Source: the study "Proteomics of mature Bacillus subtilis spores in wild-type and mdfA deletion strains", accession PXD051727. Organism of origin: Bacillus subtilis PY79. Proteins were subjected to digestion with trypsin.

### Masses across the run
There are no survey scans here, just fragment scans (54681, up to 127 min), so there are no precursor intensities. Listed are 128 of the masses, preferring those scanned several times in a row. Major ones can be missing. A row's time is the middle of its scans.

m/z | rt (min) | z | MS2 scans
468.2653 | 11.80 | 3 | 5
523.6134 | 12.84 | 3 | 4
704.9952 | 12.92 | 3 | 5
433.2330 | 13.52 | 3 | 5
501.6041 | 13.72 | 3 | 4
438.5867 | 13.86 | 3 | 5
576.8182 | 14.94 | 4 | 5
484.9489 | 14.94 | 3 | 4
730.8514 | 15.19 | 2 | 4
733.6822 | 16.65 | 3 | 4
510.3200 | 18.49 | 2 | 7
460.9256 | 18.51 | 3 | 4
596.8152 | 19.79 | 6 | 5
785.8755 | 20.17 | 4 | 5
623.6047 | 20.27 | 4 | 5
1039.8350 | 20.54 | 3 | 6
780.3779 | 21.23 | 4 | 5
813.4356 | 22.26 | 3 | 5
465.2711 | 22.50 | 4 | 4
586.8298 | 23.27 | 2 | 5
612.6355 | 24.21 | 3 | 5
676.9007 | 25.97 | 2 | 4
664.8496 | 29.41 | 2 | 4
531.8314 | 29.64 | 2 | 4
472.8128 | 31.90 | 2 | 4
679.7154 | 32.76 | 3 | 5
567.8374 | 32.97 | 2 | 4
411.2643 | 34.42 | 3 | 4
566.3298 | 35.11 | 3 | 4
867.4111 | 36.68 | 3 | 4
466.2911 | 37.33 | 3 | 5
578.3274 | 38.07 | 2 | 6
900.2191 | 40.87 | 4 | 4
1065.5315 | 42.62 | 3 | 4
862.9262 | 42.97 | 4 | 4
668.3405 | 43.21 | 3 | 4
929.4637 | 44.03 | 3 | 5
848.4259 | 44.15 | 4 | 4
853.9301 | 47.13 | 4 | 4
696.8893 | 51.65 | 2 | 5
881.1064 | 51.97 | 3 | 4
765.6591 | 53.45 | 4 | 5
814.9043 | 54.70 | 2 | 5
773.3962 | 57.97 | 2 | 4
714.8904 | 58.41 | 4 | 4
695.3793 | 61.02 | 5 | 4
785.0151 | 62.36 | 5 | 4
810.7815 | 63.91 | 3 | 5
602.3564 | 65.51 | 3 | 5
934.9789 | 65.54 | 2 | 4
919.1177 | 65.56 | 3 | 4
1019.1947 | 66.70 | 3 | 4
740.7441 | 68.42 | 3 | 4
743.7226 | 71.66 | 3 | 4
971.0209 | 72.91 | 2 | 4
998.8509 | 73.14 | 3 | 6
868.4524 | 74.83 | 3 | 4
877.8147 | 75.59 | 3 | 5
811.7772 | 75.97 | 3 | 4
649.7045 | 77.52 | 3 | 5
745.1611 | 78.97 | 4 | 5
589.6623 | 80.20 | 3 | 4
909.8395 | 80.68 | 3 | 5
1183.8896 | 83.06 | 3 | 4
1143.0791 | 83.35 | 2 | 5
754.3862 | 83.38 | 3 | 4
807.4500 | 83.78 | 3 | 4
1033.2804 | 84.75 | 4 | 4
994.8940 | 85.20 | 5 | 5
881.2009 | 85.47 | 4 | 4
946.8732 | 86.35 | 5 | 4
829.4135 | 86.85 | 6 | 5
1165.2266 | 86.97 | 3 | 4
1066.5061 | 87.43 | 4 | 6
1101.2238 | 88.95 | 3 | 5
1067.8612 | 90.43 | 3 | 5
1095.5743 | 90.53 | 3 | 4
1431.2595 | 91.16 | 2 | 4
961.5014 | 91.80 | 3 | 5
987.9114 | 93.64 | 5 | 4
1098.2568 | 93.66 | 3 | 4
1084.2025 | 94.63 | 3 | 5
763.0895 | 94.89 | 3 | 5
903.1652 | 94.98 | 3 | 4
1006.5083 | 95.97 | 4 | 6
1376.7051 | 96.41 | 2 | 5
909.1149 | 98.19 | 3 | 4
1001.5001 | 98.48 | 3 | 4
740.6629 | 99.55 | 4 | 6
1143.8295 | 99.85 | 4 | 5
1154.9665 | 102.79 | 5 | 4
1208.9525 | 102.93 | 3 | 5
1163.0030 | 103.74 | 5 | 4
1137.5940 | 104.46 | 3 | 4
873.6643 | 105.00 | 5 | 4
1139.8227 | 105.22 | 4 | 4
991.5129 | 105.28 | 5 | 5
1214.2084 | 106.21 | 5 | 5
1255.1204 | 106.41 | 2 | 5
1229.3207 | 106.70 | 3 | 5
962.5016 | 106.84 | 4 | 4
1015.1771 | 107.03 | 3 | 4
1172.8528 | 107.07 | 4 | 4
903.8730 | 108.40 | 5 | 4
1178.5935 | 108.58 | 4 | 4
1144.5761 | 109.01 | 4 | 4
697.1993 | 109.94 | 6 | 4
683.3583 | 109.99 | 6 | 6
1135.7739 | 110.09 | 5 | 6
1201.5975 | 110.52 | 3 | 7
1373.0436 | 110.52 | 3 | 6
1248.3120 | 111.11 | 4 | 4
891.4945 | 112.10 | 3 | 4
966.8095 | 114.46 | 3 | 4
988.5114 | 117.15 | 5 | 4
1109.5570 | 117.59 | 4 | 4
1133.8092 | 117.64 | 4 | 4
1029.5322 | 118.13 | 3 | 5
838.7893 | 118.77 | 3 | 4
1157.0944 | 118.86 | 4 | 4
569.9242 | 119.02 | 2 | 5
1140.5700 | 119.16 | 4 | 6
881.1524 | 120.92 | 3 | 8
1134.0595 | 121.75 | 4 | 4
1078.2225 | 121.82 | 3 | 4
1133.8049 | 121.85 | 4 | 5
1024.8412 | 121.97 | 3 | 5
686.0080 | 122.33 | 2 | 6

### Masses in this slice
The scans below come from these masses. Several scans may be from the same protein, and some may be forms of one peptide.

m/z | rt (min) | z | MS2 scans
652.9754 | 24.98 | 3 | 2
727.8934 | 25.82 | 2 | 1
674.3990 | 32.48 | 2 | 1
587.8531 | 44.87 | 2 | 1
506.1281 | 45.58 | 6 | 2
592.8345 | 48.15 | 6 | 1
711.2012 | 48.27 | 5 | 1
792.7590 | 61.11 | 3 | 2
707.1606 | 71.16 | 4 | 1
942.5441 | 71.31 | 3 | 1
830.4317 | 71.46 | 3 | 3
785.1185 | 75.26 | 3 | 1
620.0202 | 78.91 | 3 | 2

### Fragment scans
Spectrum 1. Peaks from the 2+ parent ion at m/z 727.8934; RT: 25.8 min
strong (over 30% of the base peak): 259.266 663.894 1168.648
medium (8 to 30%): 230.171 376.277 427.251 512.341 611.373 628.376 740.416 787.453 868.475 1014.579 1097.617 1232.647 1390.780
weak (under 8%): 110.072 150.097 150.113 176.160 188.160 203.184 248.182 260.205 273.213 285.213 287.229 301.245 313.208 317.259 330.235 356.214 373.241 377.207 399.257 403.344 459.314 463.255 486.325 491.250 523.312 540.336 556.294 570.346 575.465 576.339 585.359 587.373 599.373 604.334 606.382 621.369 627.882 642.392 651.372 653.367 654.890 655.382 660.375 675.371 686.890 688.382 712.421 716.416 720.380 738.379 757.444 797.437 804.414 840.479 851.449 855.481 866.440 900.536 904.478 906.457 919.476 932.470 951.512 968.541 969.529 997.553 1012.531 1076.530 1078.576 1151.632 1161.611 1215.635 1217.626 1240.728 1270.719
Best hit: [+229.1629]-M[+15.9949]NIAEQM[+15.9949]K[+229.1629] 90%
Annotated peaks: 230.171 [cleaved tag], 376.277 [y1], 377.207 [b1], 427.251 [b2-CH4SO], 459.314 [y2-CH4SO], 463.255 [a2], 491.250 [b2], 523.312 [y2], 540.336 [b3-CH4SO], 576.339 [a3], 587.373 [y3-CH4SO], 604.334 [b3], 611.373 [b4-CH4SO], 651.372 [y3], 675.371 [b4], 716.416 [y4-CH4SO], 740.416 [b5-CH4SO], 787.453 [y5-CH4SO], 804.414 [b5], 851.449 [y5], 868.475 [b6-CH4SO], 900.536 [y6-CH4SO], 904.478 [a6], 932.470 [b6], 1014.579 [y7-CH4SO], 1078.576 [y7]

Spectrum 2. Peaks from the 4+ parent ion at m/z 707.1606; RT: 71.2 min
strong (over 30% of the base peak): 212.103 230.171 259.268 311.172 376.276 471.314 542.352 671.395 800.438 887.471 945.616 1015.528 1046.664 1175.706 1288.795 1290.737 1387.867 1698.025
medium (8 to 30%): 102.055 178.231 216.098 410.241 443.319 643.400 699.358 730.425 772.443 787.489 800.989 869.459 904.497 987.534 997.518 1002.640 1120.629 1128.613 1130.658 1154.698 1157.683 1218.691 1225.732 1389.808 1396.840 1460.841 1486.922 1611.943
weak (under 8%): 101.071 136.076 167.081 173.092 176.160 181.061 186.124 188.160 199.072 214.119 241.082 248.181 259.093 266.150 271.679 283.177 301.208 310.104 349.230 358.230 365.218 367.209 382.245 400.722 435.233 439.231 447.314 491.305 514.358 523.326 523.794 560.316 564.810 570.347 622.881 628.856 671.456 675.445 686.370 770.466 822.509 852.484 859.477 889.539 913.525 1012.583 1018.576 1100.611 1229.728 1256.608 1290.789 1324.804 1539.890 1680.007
Best hit: [+229.1629]-AGLAEESQIPNVVLETPK[+229.1629]DK[+229.1629] 99%
Annotated peaks: 101.071 [Imm-Q], 102.055 [Imm-E], 186.124 [NV-CO internal], 212.103 [PN internal], 214.119 [NV internal], 216.098 [SQ internal], 230.171 [cleaved tag], 241.082 [EE-H2O internal], 259.093 [EE internal], 301.208 [b1], 311.172 [PNV internal], 358.230 [b2], 376.276 [y1], 410.241 [PNVV internal], 443.319 [a3], 471.314 [b3], 491.305 [y2], 514.358 [a4], 523.326 [PNVVL internal], 542.352 [b4], 570.347 [PK[+229.1629]D internal], 643.400 [a5], 671.395 [b5], 772.443 [a6], 800.438 [b6], 800.989 [y10++], 859.477 [a7], 869.459 [b7-H2O], 887.471 [b7], 945.616 [y4], 987.534 [a8], 997.518 [b8-H2O], 1015.528 [b8], 1046.664 [y5], 1100.611 [a9], 1128.613 [b9], 1175.706 [y6], 1288.795 [y7], 1387.867 [y8], 1486.922 [y9], 1680.007 [y11-H2O], 1698.025 [y11]

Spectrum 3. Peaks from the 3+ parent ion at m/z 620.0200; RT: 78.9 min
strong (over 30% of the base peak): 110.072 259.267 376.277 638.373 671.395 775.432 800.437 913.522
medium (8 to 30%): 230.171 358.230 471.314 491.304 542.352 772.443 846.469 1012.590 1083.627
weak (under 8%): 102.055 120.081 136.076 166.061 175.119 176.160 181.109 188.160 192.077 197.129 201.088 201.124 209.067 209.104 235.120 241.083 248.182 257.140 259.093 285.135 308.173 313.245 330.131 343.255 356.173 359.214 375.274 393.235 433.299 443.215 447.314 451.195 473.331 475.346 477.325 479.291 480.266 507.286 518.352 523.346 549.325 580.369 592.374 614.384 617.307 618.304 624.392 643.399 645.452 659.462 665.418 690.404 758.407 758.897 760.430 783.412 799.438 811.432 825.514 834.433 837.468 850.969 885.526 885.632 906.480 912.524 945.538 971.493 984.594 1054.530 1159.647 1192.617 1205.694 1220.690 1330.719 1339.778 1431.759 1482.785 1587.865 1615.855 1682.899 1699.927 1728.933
Best hit: [+229.1629]-QIAEEIVAHFDK[+229.1629] 99%
Annotated peaks: 102.055 [Imm-E], 110.072 [Imm-H], 120.081 [Imm-F], 181.109 [AH-CO internal], 201.088 [AE internal], 209.104 [AH internal], 230.171 [cleaved tag], 241.083 [EE-H2O internal], 257.140 [HF-CO internal], 259.093 [EE internal], 285.135 [HF internal], 308.173 [VAH internal], 330.131 [AEE internal], 356.173 [AHF internal], 358.230 [b1], 376.277 [y1], 443.215 [IAEE internal], 471.314 [b2], 491.304 [y2], 542.352 [b3], 638.373 [y3], 643.399 [a4], 671.395 [b4], 758.407 [y4-NH3], 772.443 [a5], 775.432 [y4], 783.412 [b5-NH3], 800.437 [b5], 846.469 [y5], 885.526 [a6], 913.522 [b6], 945.538 [y6], 984.594 [a7], 1012.590 [b7], 1083.627 [b8], 1220.690 [b9], 1482.785 [b11]

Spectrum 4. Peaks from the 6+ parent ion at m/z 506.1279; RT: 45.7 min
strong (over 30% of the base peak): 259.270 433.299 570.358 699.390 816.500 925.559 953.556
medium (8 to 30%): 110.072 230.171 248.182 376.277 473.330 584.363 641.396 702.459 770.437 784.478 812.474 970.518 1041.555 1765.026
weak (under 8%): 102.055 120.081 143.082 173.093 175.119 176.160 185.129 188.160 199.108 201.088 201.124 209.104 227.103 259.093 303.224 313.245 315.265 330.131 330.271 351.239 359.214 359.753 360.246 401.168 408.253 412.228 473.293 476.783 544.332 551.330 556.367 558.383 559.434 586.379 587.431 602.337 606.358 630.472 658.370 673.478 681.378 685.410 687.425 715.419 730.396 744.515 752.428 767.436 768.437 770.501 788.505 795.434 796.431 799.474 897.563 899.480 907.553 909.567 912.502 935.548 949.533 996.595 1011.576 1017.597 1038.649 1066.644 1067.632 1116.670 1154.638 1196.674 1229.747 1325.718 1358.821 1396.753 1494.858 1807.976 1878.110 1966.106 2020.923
Best hit: [+229.1629]-K[+229.1629]N[+0.9840]NHIPEK[+229.1629]DIIAAEEAHGK[+229.1629] 55% or [+229.1629]-K[+229.1629]NN[+0.9840]HIPEK[+229.1629]DIIAAEEAHGK[+229.1629] 40%
The fragments leave the site open.
Annotated peaks for the leading candidate: 102.055 [Imm-E], 110.072 [Imm-H], 143.082 [AA internal], 173.093 [AE-CO internal], 185.129 [IA internal], 199.108 [PE-CO internal], 201.088 [AE internal], 209.104 [AH internal], 227.103 [PE internal], 230.171 [cleaved tag], 259.093 [EE internal], 330.131 [AEE internal], 376.277 [y1], 401.168 [AAEE internal], 433.299 [y2], 473.293 [K[+229.1629]D internal], 559.434 [a1], 570.358 [y3], 584.363 [PEK[+229.1629] internal], 586.379 [K[+229.1629]DI internal], 587.431 [b1], 602.337 [EK[+229.1629]D internal], 641.396 [y4], 699.390 [PEK[+229.1629]D internal], 702.459 [b2], 715.419 [EK[+229.1629]DI internal], 752.428 [y5-H2O], 770.437 [y5], 788.505 [a3], 799.474 [b3-NH3], 812.474 [PEK[+229.1629]DI internal], 816.500 [b3], 899.480 [y6], 925.559 [a4], 935.548 [b4-H2O], 953.556 [b4], 970.518 [y7], 1038.649 [a5], 1041.555 [y8], 1066.644 [b5], 1154.638 [y9], 1765.026 [b9], 1878.110 [b10], 1966.106 [y14]

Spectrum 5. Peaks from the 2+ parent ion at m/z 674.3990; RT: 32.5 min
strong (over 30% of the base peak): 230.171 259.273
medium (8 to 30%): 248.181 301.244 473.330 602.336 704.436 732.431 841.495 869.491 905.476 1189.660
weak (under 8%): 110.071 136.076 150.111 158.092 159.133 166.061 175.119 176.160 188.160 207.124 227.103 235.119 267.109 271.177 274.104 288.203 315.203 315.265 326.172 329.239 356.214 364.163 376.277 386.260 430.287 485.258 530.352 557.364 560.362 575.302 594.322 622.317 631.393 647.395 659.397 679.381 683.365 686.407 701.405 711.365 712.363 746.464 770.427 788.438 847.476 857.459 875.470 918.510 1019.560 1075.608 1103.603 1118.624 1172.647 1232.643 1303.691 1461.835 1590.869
Best hit: [+229.1629]-VTGDVSSPK[+229.1629] 99%
Annotated peaks: 230.171 [cleaved tag], 274.104 [TGD internal], 301.244 [a1], 329.239 [b1], 376.277 [y1], 430.287 [b2], 473.330 [y2], 560.362 [y3], 602.336 [b4], 647.395 [y4], 701.405 [b5], 746.464 [y5], 770.427 [b6-H2O], 788.438 [b6], 847.476 [a7], 857.459 [b7-H2O], 875.470 [b7], 918.510 [y7], 1019.560 [y8]

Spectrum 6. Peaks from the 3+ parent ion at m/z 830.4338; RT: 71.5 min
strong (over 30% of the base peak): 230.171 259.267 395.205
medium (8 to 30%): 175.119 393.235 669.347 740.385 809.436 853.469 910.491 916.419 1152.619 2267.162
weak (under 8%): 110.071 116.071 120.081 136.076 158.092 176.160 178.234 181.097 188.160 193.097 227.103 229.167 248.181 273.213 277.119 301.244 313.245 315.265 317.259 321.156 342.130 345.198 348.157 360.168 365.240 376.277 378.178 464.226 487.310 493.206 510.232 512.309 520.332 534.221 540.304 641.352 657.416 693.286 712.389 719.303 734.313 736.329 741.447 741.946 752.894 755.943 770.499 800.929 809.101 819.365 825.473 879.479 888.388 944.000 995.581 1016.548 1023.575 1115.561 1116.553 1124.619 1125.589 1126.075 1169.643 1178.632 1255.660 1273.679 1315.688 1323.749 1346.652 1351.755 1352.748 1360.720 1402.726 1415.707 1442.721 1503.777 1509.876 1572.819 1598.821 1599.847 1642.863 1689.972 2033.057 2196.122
Best hit: [+229.1629]-YFEALGLEK[+229.1629]PM[+15.9949]PEDGYR 99%
Annotated peaks: 120.081 [Imm-F], 136.076 [Imm-Y], 158.092 [y1-NH3], 175.119 [y1], 230.171 [cleaved tag], 321.156 [y2-NH3], 342.130 [PED internal], 348.157 [FEA internal], 365.240 [a1], 378.178 [y3-NH3], 393.235 [b1], 395.205 [y3], 493.206 [y4-NH3], 510.232 [y4], 512.309 [a2], 540.304 [b2], 641.352 [a3], 657.416 [GLEK[+229.1629] internal], 669.347 [b3], 712.389 [a4], 719.303 [y6-NH3], 736.329 [y6], 740.385 [b4], 809.101 [p-CH4SO+++], 819.365 [y7-CH4SO], 825.473 [a5], 853.469 [b5], 910.491 [b6], 916.419 [y8-CH4SO], 995.581 [a7], 1023.575 [b7], 1124.619 [a8], 1152.619 [b8], 1273.679 [y9-CH4SO], 1402.726 [y10-CH4SO], 1509.876 [b9], 1572.819 [y12-CH4SO], 1689.972 [b11-CH4SO], 2033.057 [y16-CH4SO]

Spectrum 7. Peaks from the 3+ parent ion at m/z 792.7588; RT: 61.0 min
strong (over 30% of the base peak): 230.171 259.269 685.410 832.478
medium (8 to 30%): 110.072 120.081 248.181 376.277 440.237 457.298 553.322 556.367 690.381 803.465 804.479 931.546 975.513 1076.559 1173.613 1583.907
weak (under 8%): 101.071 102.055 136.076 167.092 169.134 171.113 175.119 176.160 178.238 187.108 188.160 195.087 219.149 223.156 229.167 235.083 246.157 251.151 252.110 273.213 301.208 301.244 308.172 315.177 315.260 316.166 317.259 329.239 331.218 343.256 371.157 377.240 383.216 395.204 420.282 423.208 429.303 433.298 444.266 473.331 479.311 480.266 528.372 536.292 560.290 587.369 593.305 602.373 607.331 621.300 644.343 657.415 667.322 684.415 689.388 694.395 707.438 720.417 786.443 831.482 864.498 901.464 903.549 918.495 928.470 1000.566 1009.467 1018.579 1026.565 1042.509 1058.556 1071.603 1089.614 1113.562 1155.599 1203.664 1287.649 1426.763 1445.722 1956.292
Best hit: [+229.1629]-VQVEFVSANPTGDLHLGHAR 99%
Annotated peaks: 101.071 [Imm-Q], 102.055 [Imm-E], 110.072 [Imm-H], 120.081 [Imm-F], 167.092 [GH-CO internal], 171.113 [LG internal], 175.119 [y1], 187.108 [VS internal], 195.087 [GH internal], 223.156 [LH-CO internal], 230.171 [cleaved tag], 246.157 [y2], 251.151 [LH internal], 301.244 [a1], 308.172 [HLG internal], 329.239 [b1], 371.157 [PTGD internal], 383.216 [y3], 423.208 [y4-NH3], 429.303 [a2], 440.237 [y4], 457.298 [b2], 528.372 [a3], 536.292 [y5-NH3], 553.322 [y5], 556.367 [b3], 621.300 [PTGDLH internal], 657.415 [a4], 685.410 [b4], 690.381 [y6], 786.443 [y7-NH3], 803.465 [y7], 804.479 [a5], 832.478 [b5], 901.464 [y8-NH3], 903.549 [a6], 918.495 [y8], 931.546 [b6], 975.513 [y9], 1000.566 [b7-H2O], 1018.579 [b7], 1058.556 [y10-H2O], 1071.603 [b8-H2O], 1076.559 [y10], 1089.614 [b8], 1155.599 [y11-H2O], 1173.613 [y11], 1203.664 [b9], 1287.649 [y12], 1445.722 [y14]

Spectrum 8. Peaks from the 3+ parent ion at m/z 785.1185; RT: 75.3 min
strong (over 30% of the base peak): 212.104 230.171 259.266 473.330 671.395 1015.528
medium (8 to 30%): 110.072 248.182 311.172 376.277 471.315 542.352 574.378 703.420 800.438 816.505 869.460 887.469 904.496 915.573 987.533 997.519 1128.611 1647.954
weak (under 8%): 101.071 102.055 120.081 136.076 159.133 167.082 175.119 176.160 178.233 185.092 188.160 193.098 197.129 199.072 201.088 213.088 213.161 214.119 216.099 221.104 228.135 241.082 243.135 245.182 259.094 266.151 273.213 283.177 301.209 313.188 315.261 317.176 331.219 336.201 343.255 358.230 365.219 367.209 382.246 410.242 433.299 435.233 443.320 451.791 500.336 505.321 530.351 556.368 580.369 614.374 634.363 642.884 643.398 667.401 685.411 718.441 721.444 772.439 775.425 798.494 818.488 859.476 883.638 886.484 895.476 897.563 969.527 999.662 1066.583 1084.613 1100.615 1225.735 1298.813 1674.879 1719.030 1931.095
Relative to scan 2, this peptide measures about 472.28 Da lighter. The peaks in common include that scan's b3, b4, b5, b6, b7, b8, b9 and y1. Shifted by that mass: scan 2's y4 to 473.330 (y2 here), y5 to 574.378 (y3 here), y6 to 703.420 (y4 here), y7 to 816.505 (y5 here), y8 to 915.573 (y6 here).
Best hit: [+229.1629]-AGLAEESQIPNVVLETPK[+229.1629] 99%
Annotated peaks: 101.071 [Imm-Q], 102.055 [Imm-E], 201.088 [AE internal], 212.104 [PN internal], 213.161 [VL internal], 214.119 [NV internal], 216.099 [SQ internal], 230.171 [cleaved tag], 241.082 [EE-H2O internal], 243.135 [LE internal], 259.094 [EE internal], 273.213 [a1], 301.209 [b1], 311.172 [PNV internal], 313.188 [NVV internal], 358.230 [b2], 376.277 [y1], 410.242 [PNVV internal], 443.320 [a3], 471.315 [b3], 473.330 [y2], 542.352 [b4], 556.368 [y3-H2O], 574.378 [y3], 643.398 [a5], 671.395 [b5], 685.411 [y4-H2O], 703.420 [y4], 772.439 [a6], 798.494 [y5-H2O], 800.438 [b6], 816.505 [y5], 859.476 [a7], 869.460 [b7-H2O], 887.469 [b7], 897.563 [y6-H2O], 915.573 [y6], 987.533 [a8], 997.519 [b8-H2O], 1015.528 [b8], 1100.615 [a9], 1128.611 [b9], 1225.735 [y9]

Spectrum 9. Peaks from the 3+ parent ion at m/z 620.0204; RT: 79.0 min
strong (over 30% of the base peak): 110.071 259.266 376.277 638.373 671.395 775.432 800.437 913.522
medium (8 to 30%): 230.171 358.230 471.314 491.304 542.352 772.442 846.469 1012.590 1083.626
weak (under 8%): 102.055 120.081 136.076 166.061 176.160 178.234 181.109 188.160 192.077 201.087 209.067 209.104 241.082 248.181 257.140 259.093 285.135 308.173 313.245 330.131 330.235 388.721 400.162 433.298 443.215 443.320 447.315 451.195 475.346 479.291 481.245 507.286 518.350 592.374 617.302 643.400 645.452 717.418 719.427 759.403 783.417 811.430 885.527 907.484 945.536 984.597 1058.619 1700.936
Same precursor as scan 3 and at about the same time. Recurring here: that scan's b7, b8, y1, y2, y3, y4, y5 and y6.
Best hit: [+229.1629]-QIAEEIVAHFDK[+229.1629] 99%
Annotated peaks: 102.055 [Imm-E], 110.071 [Imm-H], 120.081 [Imm-F], 181.109 [AH-CO internal], 201.087 [AE internal], 209.104 [AH internal], 230.171 [cleaved tag], 241.082 [EE-H2O internal], 257.140 [HF-CO internal], 259.093 [EE internal], 285.135 [HF internal], 308.173 [VAH internal], 330.131 [AEE internal], 330.235 [a1], 358.230 [b1], 376.277 [y1], 400.162 [HFD internal], 443.215 [IAEE internal], 443.320 [a2], 471.314 [b2], 491.304 [y2], 542.352 [b3], 638.373 [y3], 643.400 [a4], 671.395 [b4], 772.442 [a5], 775.432 [y4], 783.417 [b5-NH3], 800.437 [b5], 846.469 [y5], 885.527 [a6], 913.522 [b6], 945.536 [y6], 984.597 [a7], 1012.590 [b7], 1058.619 [y7], 1083.626 [b8]

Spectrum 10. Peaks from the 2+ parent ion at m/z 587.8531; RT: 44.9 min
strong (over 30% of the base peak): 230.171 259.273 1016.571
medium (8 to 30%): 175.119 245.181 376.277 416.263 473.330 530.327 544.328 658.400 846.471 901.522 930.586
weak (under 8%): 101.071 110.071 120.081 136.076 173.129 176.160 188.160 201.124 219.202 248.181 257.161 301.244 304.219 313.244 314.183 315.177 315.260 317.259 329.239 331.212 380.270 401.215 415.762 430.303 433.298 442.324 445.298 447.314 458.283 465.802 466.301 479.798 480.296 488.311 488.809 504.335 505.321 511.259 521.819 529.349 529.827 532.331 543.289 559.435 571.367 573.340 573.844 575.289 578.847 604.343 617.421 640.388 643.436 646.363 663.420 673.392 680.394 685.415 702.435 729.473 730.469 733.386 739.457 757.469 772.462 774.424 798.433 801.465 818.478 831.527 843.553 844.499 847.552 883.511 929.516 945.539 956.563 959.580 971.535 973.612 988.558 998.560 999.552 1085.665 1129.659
Best hit: [+229.1629]-VLESVSGVR 99%
Annotated peaks: 175.119 [y1], 230.171 [cleaved tag], 257.161 [y2-NH3], 301.244 [a1], 314.183 [y3-NH3], 329.239 [b1], 331.212 [y3], 401.215 [y4-NH3], 442.324 [b2], 571.367 [b3], 578.847 [p-H2O++], 604.343 [y6], 640.388 [b4-H2O], 658.400 [b4], 729.473 [a5], 733.386 [y7], 739.457 [b5-H2O], 757.469 [b5], 844.499 [b6], 846.471 [y8], 883.511 [b7-H2O], 901.522 [b7]

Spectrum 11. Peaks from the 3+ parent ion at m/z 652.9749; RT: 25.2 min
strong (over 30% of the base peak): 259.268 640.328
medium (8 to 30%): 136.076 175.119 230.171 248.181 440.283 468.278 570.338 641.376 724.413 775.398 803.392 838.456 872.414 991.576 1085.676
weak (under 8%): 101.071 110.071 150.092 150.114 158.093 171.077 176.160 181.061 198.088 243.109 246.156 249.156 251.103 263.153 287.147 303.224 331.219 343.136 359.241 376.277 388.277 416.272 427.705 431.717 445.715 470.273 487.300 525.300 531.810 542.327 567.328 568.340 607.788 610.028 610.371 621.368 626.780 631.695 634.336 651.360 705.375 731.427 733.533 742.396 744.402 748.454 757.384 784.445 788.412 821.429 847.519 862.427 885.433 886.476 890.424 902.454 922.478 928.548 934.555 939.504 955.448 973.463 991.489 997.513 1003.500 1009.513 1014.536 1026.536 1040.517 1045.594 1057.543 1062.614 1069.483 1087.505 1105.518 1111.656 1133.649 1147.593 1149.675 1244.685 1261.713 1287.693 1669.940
Best hit: [+229.1629]-THGDYSTNM[+15.9949]AM[+15.9949]QLAR 99%
Annotated peaks: 101.071 [Imm-Q], 110.071 [Imm-H], 136.076 [Imm-Y], 158.093 [y1-NH3], 175.119 [y1], 230.171 [cleaved tag], 246.156 [y2], 251.103 [YS internal], 263.153 [b3++], 303.224 [a1], 331.219 [b1], 359.241 [y3], 440.283 [a2], 445.715 [b6++], 468.278 [b2], 470.273 [y4-NH3], 487.300 [y4], 525.300 [b3], 570.338 [y5-CH4SO], 626.780 [b9++], 634.336 [y5], 640.328 [b4], 641.376 [y6-CH4SO], 705.375 [y6], 775.398 [a5], 788.412 [y7-CH4SO], 803.392 [b5], 862.427 [a6], 872.414 [b6-H2O], 890.424 [b6], 902.454 [y8-CH4SO], 973.463 [b7-H2O], 1003.500 [y9-CH4SO], 1087.505 [b8-H2O], 1105.518 [b8]

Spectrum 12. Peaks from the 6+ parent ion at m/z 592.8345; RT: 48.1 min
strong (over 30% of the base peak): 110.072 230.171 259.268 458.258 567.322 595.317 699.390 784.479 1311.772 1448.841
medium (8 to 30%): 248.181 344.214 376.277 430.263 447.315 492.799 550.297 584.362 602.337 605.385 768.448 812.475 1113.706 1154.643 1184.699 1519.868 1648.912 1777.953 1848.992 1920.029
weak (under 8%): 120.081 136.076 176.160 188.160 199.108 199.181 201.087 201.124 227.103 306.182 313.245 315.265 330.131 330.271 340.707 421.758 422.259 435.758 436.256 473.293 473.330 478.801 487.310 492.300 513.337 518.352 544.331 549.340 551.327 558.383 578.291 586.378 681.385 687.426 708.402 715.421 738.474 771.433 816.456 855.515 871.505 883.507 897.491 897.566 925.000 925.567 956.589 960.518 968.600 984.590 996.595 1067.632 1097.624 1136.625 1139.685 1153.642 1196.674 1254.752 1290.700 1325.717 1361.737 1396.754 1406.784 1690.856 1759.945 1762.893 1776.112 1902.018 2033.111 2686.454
Best hit: [+229.1629]-NNHIPEK[+229.1629]DIIAAEEAHGK[+229.1629]EYSAAK[+229.1629] 99%
Annotated peaks: 110.072 [Imm-H], 136.076 [Imm-Y], 199.108 [PE-CO internal], 201.087 [AE internal], 227.103 [PE internal], 230.171 [cleaved tag], 330.131 [AEE internal], 344.214 [b1], 376.277 [y1], 430.263 [a2], 447.315 [y2], 458.258 [b2], 473.293 [K[+229.1629]D internal], 487.310 [EK[+229.1629] internal], 518.352 [y3], 544.331 [GK[+229.1629]E internal], 567.322 [a3], 578.291 [b3-NH3], 584.362 [PEK[+229.1629] internal], 586.378 [K[+229.1629]DI internal], 595.317 [b3], 602.337 [EK[+229.1629]D internal], 605.385 [y4], 699.390 [PEK[+229.1629]D internal], 708.402 [b4], 715.421 [EK[+229.1629]DI internal], 768.448 [y5], 812.475 [PEK[+229.1629]DI internal], 897.491 [y6], 925.000 [y13++], 960.518 [y14++], 1254.752 [y7], 1311.772 [y8], 1406.784 [b8], 1448.841 [y9], 1519.868 [b9], 1648.912 [y11], 1759.945 [y12-H2O], 1777.953 [y12], 1848.992 [y13], 1902.018 [y14-H2O], 1920.029 [y14], 2033.111 [b14]

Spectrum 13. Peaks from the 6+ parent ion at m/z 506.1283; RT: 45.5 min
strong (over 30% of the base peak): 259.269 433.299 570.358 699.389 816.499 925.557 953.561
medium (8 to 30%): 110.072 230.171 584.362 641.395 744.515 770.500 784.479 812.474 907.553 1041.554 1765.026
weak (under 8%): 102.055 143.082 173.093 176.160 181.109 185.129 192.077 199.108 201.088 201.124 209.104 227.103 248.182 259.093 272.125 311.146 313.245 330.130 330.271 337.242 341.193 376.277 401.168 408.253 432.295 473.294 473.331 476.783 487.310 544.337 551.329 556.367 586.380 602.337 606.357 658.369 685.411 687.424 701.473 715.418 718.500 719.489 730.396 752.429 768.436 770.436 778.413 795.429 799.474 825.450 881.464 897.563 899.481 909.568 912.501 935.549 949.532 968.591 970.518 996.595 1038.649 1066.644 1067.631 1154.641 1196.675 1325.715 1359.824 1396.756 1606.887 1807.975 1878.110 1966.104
Best hit: [+229.1629]-K[+229.1629]NN[+0.9840]HIPEK[+229.1629]DIIAAEEAHGK[+229.1629] 95% or [+229.1629]-K[+229.1629]N[+0.9840]NHIPEK[+229.1629]DIIAAEEAHGK[+229.1629] 5%
The fragments leave the site open.
Annotated peaks for the leading candidate: 102.055 [Imm-E], 110.072 [Imm-H], 143.082 [AA internal], 173.093 [AE-CO internal], 181.109 [AH-CO internal], 185.129 [IA internal], 199.108 [PE-CO internal], 201.088 [AE internal], 209.104 [AH internal], 227.103 [PE internal], 230.171 [cleaved tag], 259.093 [EE internal], 272.125 [AAE internal], 330.130 [AEE internal], 376.277 [y1], 401.168 [AAEE internal], 433.299 [y2], 473.294 [K[+229.1629]D internal], 487.310 [EK[+229.1629] internal], 570.358 [y3], 584.362 [PEK[+229.1629] internal], 586.380 [K[+229.1629]DI internal], 602.337 [EK[+229.1629]D internal], 641.395 [y4], 699.389 [PEK[+229.1629]D internal], 701.473 [b2], 715.418 [EK[+229.1629]DI internal], 752.429 [y5-H2O], 770.436 [y5], 799.474 [b3-NH3], 812.474 [PEK[+229.1629]DI internal], 816.499 [b3], 881.464 [y6-H2O], 899.481 [y6], 925.557 [PEK[+229.1629]DII internal], 935.549 [b4-H2O], 953.561 [b4], 970.518 [y7], 1038.649 [a5], 1041.554 [y8], 1066.644 [b5], 1154.641 [y9], 1765.026 [b9], 1878.110 [b10], 1966.104 [y14]

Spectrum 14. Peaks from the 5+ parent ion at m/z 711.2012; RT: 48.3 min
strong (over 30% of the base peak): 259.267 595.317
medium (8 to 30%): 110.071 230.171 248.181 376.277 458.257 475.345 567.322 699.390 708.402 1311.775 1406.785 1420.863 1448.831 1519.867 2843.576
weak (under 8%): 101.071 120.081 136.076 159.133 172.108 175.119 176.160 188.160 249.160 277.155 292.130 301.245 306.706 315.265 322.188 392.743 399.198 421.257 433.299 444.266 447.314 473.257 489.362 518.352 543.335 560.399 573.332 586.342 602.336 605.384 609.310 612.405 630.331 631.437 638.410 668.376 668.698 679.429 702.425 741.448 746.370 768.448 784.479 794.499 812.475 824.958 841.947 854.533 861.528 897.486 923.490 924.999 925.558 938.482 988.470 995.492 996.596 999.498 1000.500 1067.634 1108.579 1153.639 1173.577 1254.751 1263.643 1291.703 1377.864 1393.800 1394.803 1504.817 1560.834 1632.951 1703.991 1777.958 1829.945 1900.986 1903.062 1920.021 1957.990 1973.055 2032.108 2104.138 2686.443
The same neutral mass as scan 12, in a different charge state and at about the same time. Recurring here: that scan's y5, y6, y7, y8, y9, y12, y13++ and y14.
Best hit: [+229.1629]-NNHIPEK[+229.1629]DIIAAEEAHGK[+229.1629]EYSAAK[+229.1629] 99%
Annotated peaks: 110.071 [Imm-H], 136.076 [Imm-Y], 230.171 [cleaved tag], 376.277 [y1], 447.314 [y2], 458.257 [b2], 518.352 [y3], 567.322 [a3], 595.317 [b3], 602.336 [EK[+229.1629]D internal], 605.384 [y4], 699.390 [PEK[+229.1629]D internal], 708.402 [b4], 768.448 [y5], 812.475 [PEK[+229.1629]DI internal], 824.958 [y11++], 897.486 [y6], 924.999 [y13++], 925.558 [PEK[+229.1629]DII internal], 1254.751 [y7], 1311.775 [y8], 1406.785 [b8], 1448.831 [y9], 1519.867 [b9], 1632.951 [b10], 1703.991 [b11], 1777.958 [y12], 1920.021 [y14], 2104.138 [b15]

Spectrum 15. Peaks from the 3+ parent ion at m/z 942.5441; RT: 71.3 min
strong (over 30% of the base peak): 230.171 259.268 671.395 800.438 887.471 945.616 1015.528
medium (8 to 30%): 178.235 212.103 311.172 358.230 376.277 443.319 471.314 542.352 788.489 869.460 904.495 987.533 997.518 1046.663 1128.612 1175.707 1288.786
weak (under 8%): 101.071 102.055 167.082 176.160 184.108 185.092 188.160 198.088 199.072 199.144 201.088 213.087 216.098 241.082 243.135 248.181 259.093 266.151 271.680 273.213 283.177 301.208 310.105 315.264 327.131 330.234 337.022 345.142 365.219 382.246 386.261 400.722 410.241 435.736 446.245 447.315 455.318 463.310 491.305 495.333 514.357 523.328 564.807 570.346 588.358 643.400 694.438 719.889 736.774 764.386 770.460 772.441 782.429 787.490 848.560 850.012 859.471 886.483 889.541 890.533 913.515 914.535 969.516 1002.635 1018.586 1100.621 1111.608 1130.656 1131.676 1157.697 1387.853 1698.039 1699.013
The same neutral mass as scan 2, in a different charge state and at about the same time. The peaks in common include that scan's y1, y2, y4, y5, y6, y7, y8 and y11.
Best hit: [+229.1629]-AGLAEESQIPNVVLETPK[+229.1629]DK[+229.1629] 99%
Annotated peaks: 101.071 [Imm-Q], 102.055 [Imm-E], 184.108 [PN-CO internal], 198.088 [SQ-H2O internal], 199.144 [VV internal], 201.088 [AE internal], 212.103 [PN internal], 216.098 [SQ internal], 230.171 [cleaved tag], 241.082 [EE-H2O internal], 243.135 [LE internal], 259.093 [EE internal], 273.213 [a1], 301.208 [b1], 311.172 [PNV internal], 327.131 [ESQ-H2O internal], 330.234 [a2], 345.142 [ESQ internal], 358.230 [b2], 376.277 [y1], 410.241 [PNVV internal], 443.319 [a3], 455.318 [PK[+229.1629] internal], 471.314 [b3], 491.305 [y2], 514.357 [a4], 523.328 [PNVVL internal], 542.352 [b4], 570.346 [PK[+229.1629]D internal], 588.358 [y6++], 643.400 [a5], 671.395 [b5], 694.438 [y8++], 772.441 [a6], 782.429 [b6-H2O], 800.438 [b6], 848.560 [y3], 859.471 [a7], 869.460 [b7-H2O], 887.471 [b7], 945.616 [y4], 987.533 [a8], 997.518 [b8-H2O], 1015.528 [b8], 1046.663 [y5], 1100.621 [a9], 1128.612 [b9], 1157.697 [y6-H2O], 1175.707 [y6], 1288.786 [y7], 1387.853 [y8], 1698.039 [y11]

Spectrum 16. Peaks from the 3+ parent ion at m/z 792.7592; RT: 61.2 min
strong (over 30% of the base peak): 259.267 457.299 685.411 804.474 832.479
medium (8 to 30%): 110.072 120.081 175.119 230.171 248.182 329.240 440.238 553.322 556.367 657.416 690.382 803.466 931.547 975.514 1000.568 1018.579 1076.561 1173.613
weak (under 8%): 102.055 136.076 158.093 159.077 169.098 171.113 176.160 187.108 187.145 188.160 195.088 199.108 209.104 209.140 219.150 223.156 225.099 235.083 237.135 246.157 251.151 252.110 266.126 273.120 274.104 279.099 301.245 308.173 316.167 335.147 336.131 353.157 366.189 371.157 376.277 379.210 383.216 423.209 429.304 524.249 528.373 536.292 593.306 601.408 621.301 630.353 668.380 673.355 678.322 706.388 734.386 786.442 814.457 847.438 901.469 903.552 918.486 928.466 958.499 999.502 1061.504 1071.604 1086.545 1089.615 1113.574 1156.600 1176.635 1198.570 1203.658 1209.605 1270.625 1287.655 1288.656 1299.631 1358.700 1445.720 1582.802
Same precursor as scan 7 and at about the same time. Shared peaks include scan 7's y6, y7, y8, y9, y10, y11, y12 and y14.
Best hit: [+229.1629]-VQVEFVSANPTGDLHLGHAR 99%
Annotated peaks: 102.055 [Imm-E], 110.072 [Imm-H], 120.081 [Imm-F], 158.093 [y1-NH3], 159.077 [SA internal], 169.098 [VS-H2O internal], 171.113 [LG internal], 175.119 [y1], 187.108 [VS internal], 195.088 [GH internal], 199.108 [PT internal], 209.104 [HA internal], 223.156 [LH-CO internal], 230.171 [cleaved tag], 246.157 [y2], 251.151 [LH internal], 266.126 [GHA internal], 273.120 [SAN internal], 274.104 [TGD internal], 301.245 [a1], 308.173 [HLG internal], 329.240 [b1], 366.189 [y3-NH3], 371.157 [PTGD internal], 379.210 [LGHA internal], 383.216 [y3], 423.209 [y4-NH3], 429.304 [a2], 440.238 [y4], 457.299 [b2], 528.373 [a3], 536.292 [y5-NH3], 553.322 [y5], 556.367 [b3], 621.301 [PTGDLH internal], 657.416 [a4], 668.380 [b4-NH3], 673.355 [y6-NH3], 685.411 [b4], 690.382 [y6], 786.442 [y7-NH3], 803.466 [y7], 832.479 [b5], 901.469 [y8-NH3], 903.552 [a6], 918.486 [y8], 931.547 [b6], 975.514 [y9], 1000.568 [b7-H2O], 1018.579 [b7], 1071.604 [b8-H2O], 1076.561 [y10], 1089.615 [b8], 1156.600 [y11-NH3], 1173.613 [y11], 1203.658 [b9], 1270.625 [y12-NH3], 1287.655 [y12], 1358.700 [y13], 1445.720 [y14]

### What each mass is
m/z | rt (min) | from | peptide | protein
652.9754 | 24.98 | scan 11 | [+229.1629]-THGDYSTNM[+15.9949]AM[+15.9949]QLAR | argS
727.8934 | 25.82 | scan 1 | [+229.1629]-M[+15.9949]NIAEQM[+15.9949]K[+229.1629] | argS
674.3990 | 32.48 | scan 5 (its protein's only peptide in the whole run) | [+229.1629]-VTGDVSSPK[+229.1629] | argJ (rests on one peptide)
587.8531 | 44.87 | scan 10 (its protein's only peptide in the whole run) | [+229.1629]-VLESVSGVR | yheI (rests on one peptide)
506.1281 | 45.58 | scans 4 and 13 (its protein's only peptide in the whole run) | [+229.1629]-K[+229.1629]NN[+0.9840]HIPEK[+229.1629]DIIAAEEAHGK[+229.1629] (site uncertain) | yoyE (rests on one peptide)
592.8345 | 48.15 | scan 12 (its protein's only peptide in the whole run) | [+229.1629]-NNHIPEK[+229.1629]DIIAAEEAHGK[+229.1629]EYSAAK[+229.1629] | yoyE (rests on one peptide)
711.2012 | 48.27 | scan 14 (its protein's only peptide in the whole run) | [+229.1629]-NNHIPEK[+229.1629]DIIAAEEAHGK[+229.1629]EYSAAK[+229.1629] | yoyE (rests on one peptide)
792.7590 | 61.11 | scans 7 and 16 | [+229.1629]-VQVEFVSANPTGDLHLGHAR | argS
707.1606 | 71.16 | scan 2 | [+229.1629]-AGLAEESQIPNVVLETPK[+229.1629]DK[+229.1629] | argS
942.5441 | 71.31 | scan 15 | [+229.1629]-AGLAEESQIPNVVLETPK[+229.1629]DK[+229.1629] | argS
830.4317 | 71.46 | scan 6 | [+229.1629]-YFEALGLEK[+229.1629]PM[+15.9949]PEDGYR | argS
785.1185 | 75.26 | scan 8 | [+229.1629]-AGLAEESQIPNVVLETPK[+229.1629] | argS
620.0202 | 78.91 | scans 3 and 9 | [+229.1629]-QIAEEIVAHFDK[+229.1629] | argS

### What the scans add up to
- Scans 1, 2, 3, 6, 7, 8, 9, 11, 15 and 16: 7 peptides of Arginine--tRNA ligase (argS, P46906). These scans cover residues 1-8, 22-56, 64-75, 125-144 and 187-203 of its 556 residues.
- Scans 4, 12, 13 and 14: 2 peptides of Uncharacterized protein YoyE (yoyE, C0H432). These scans cover residues 14-38 of its 41 residues.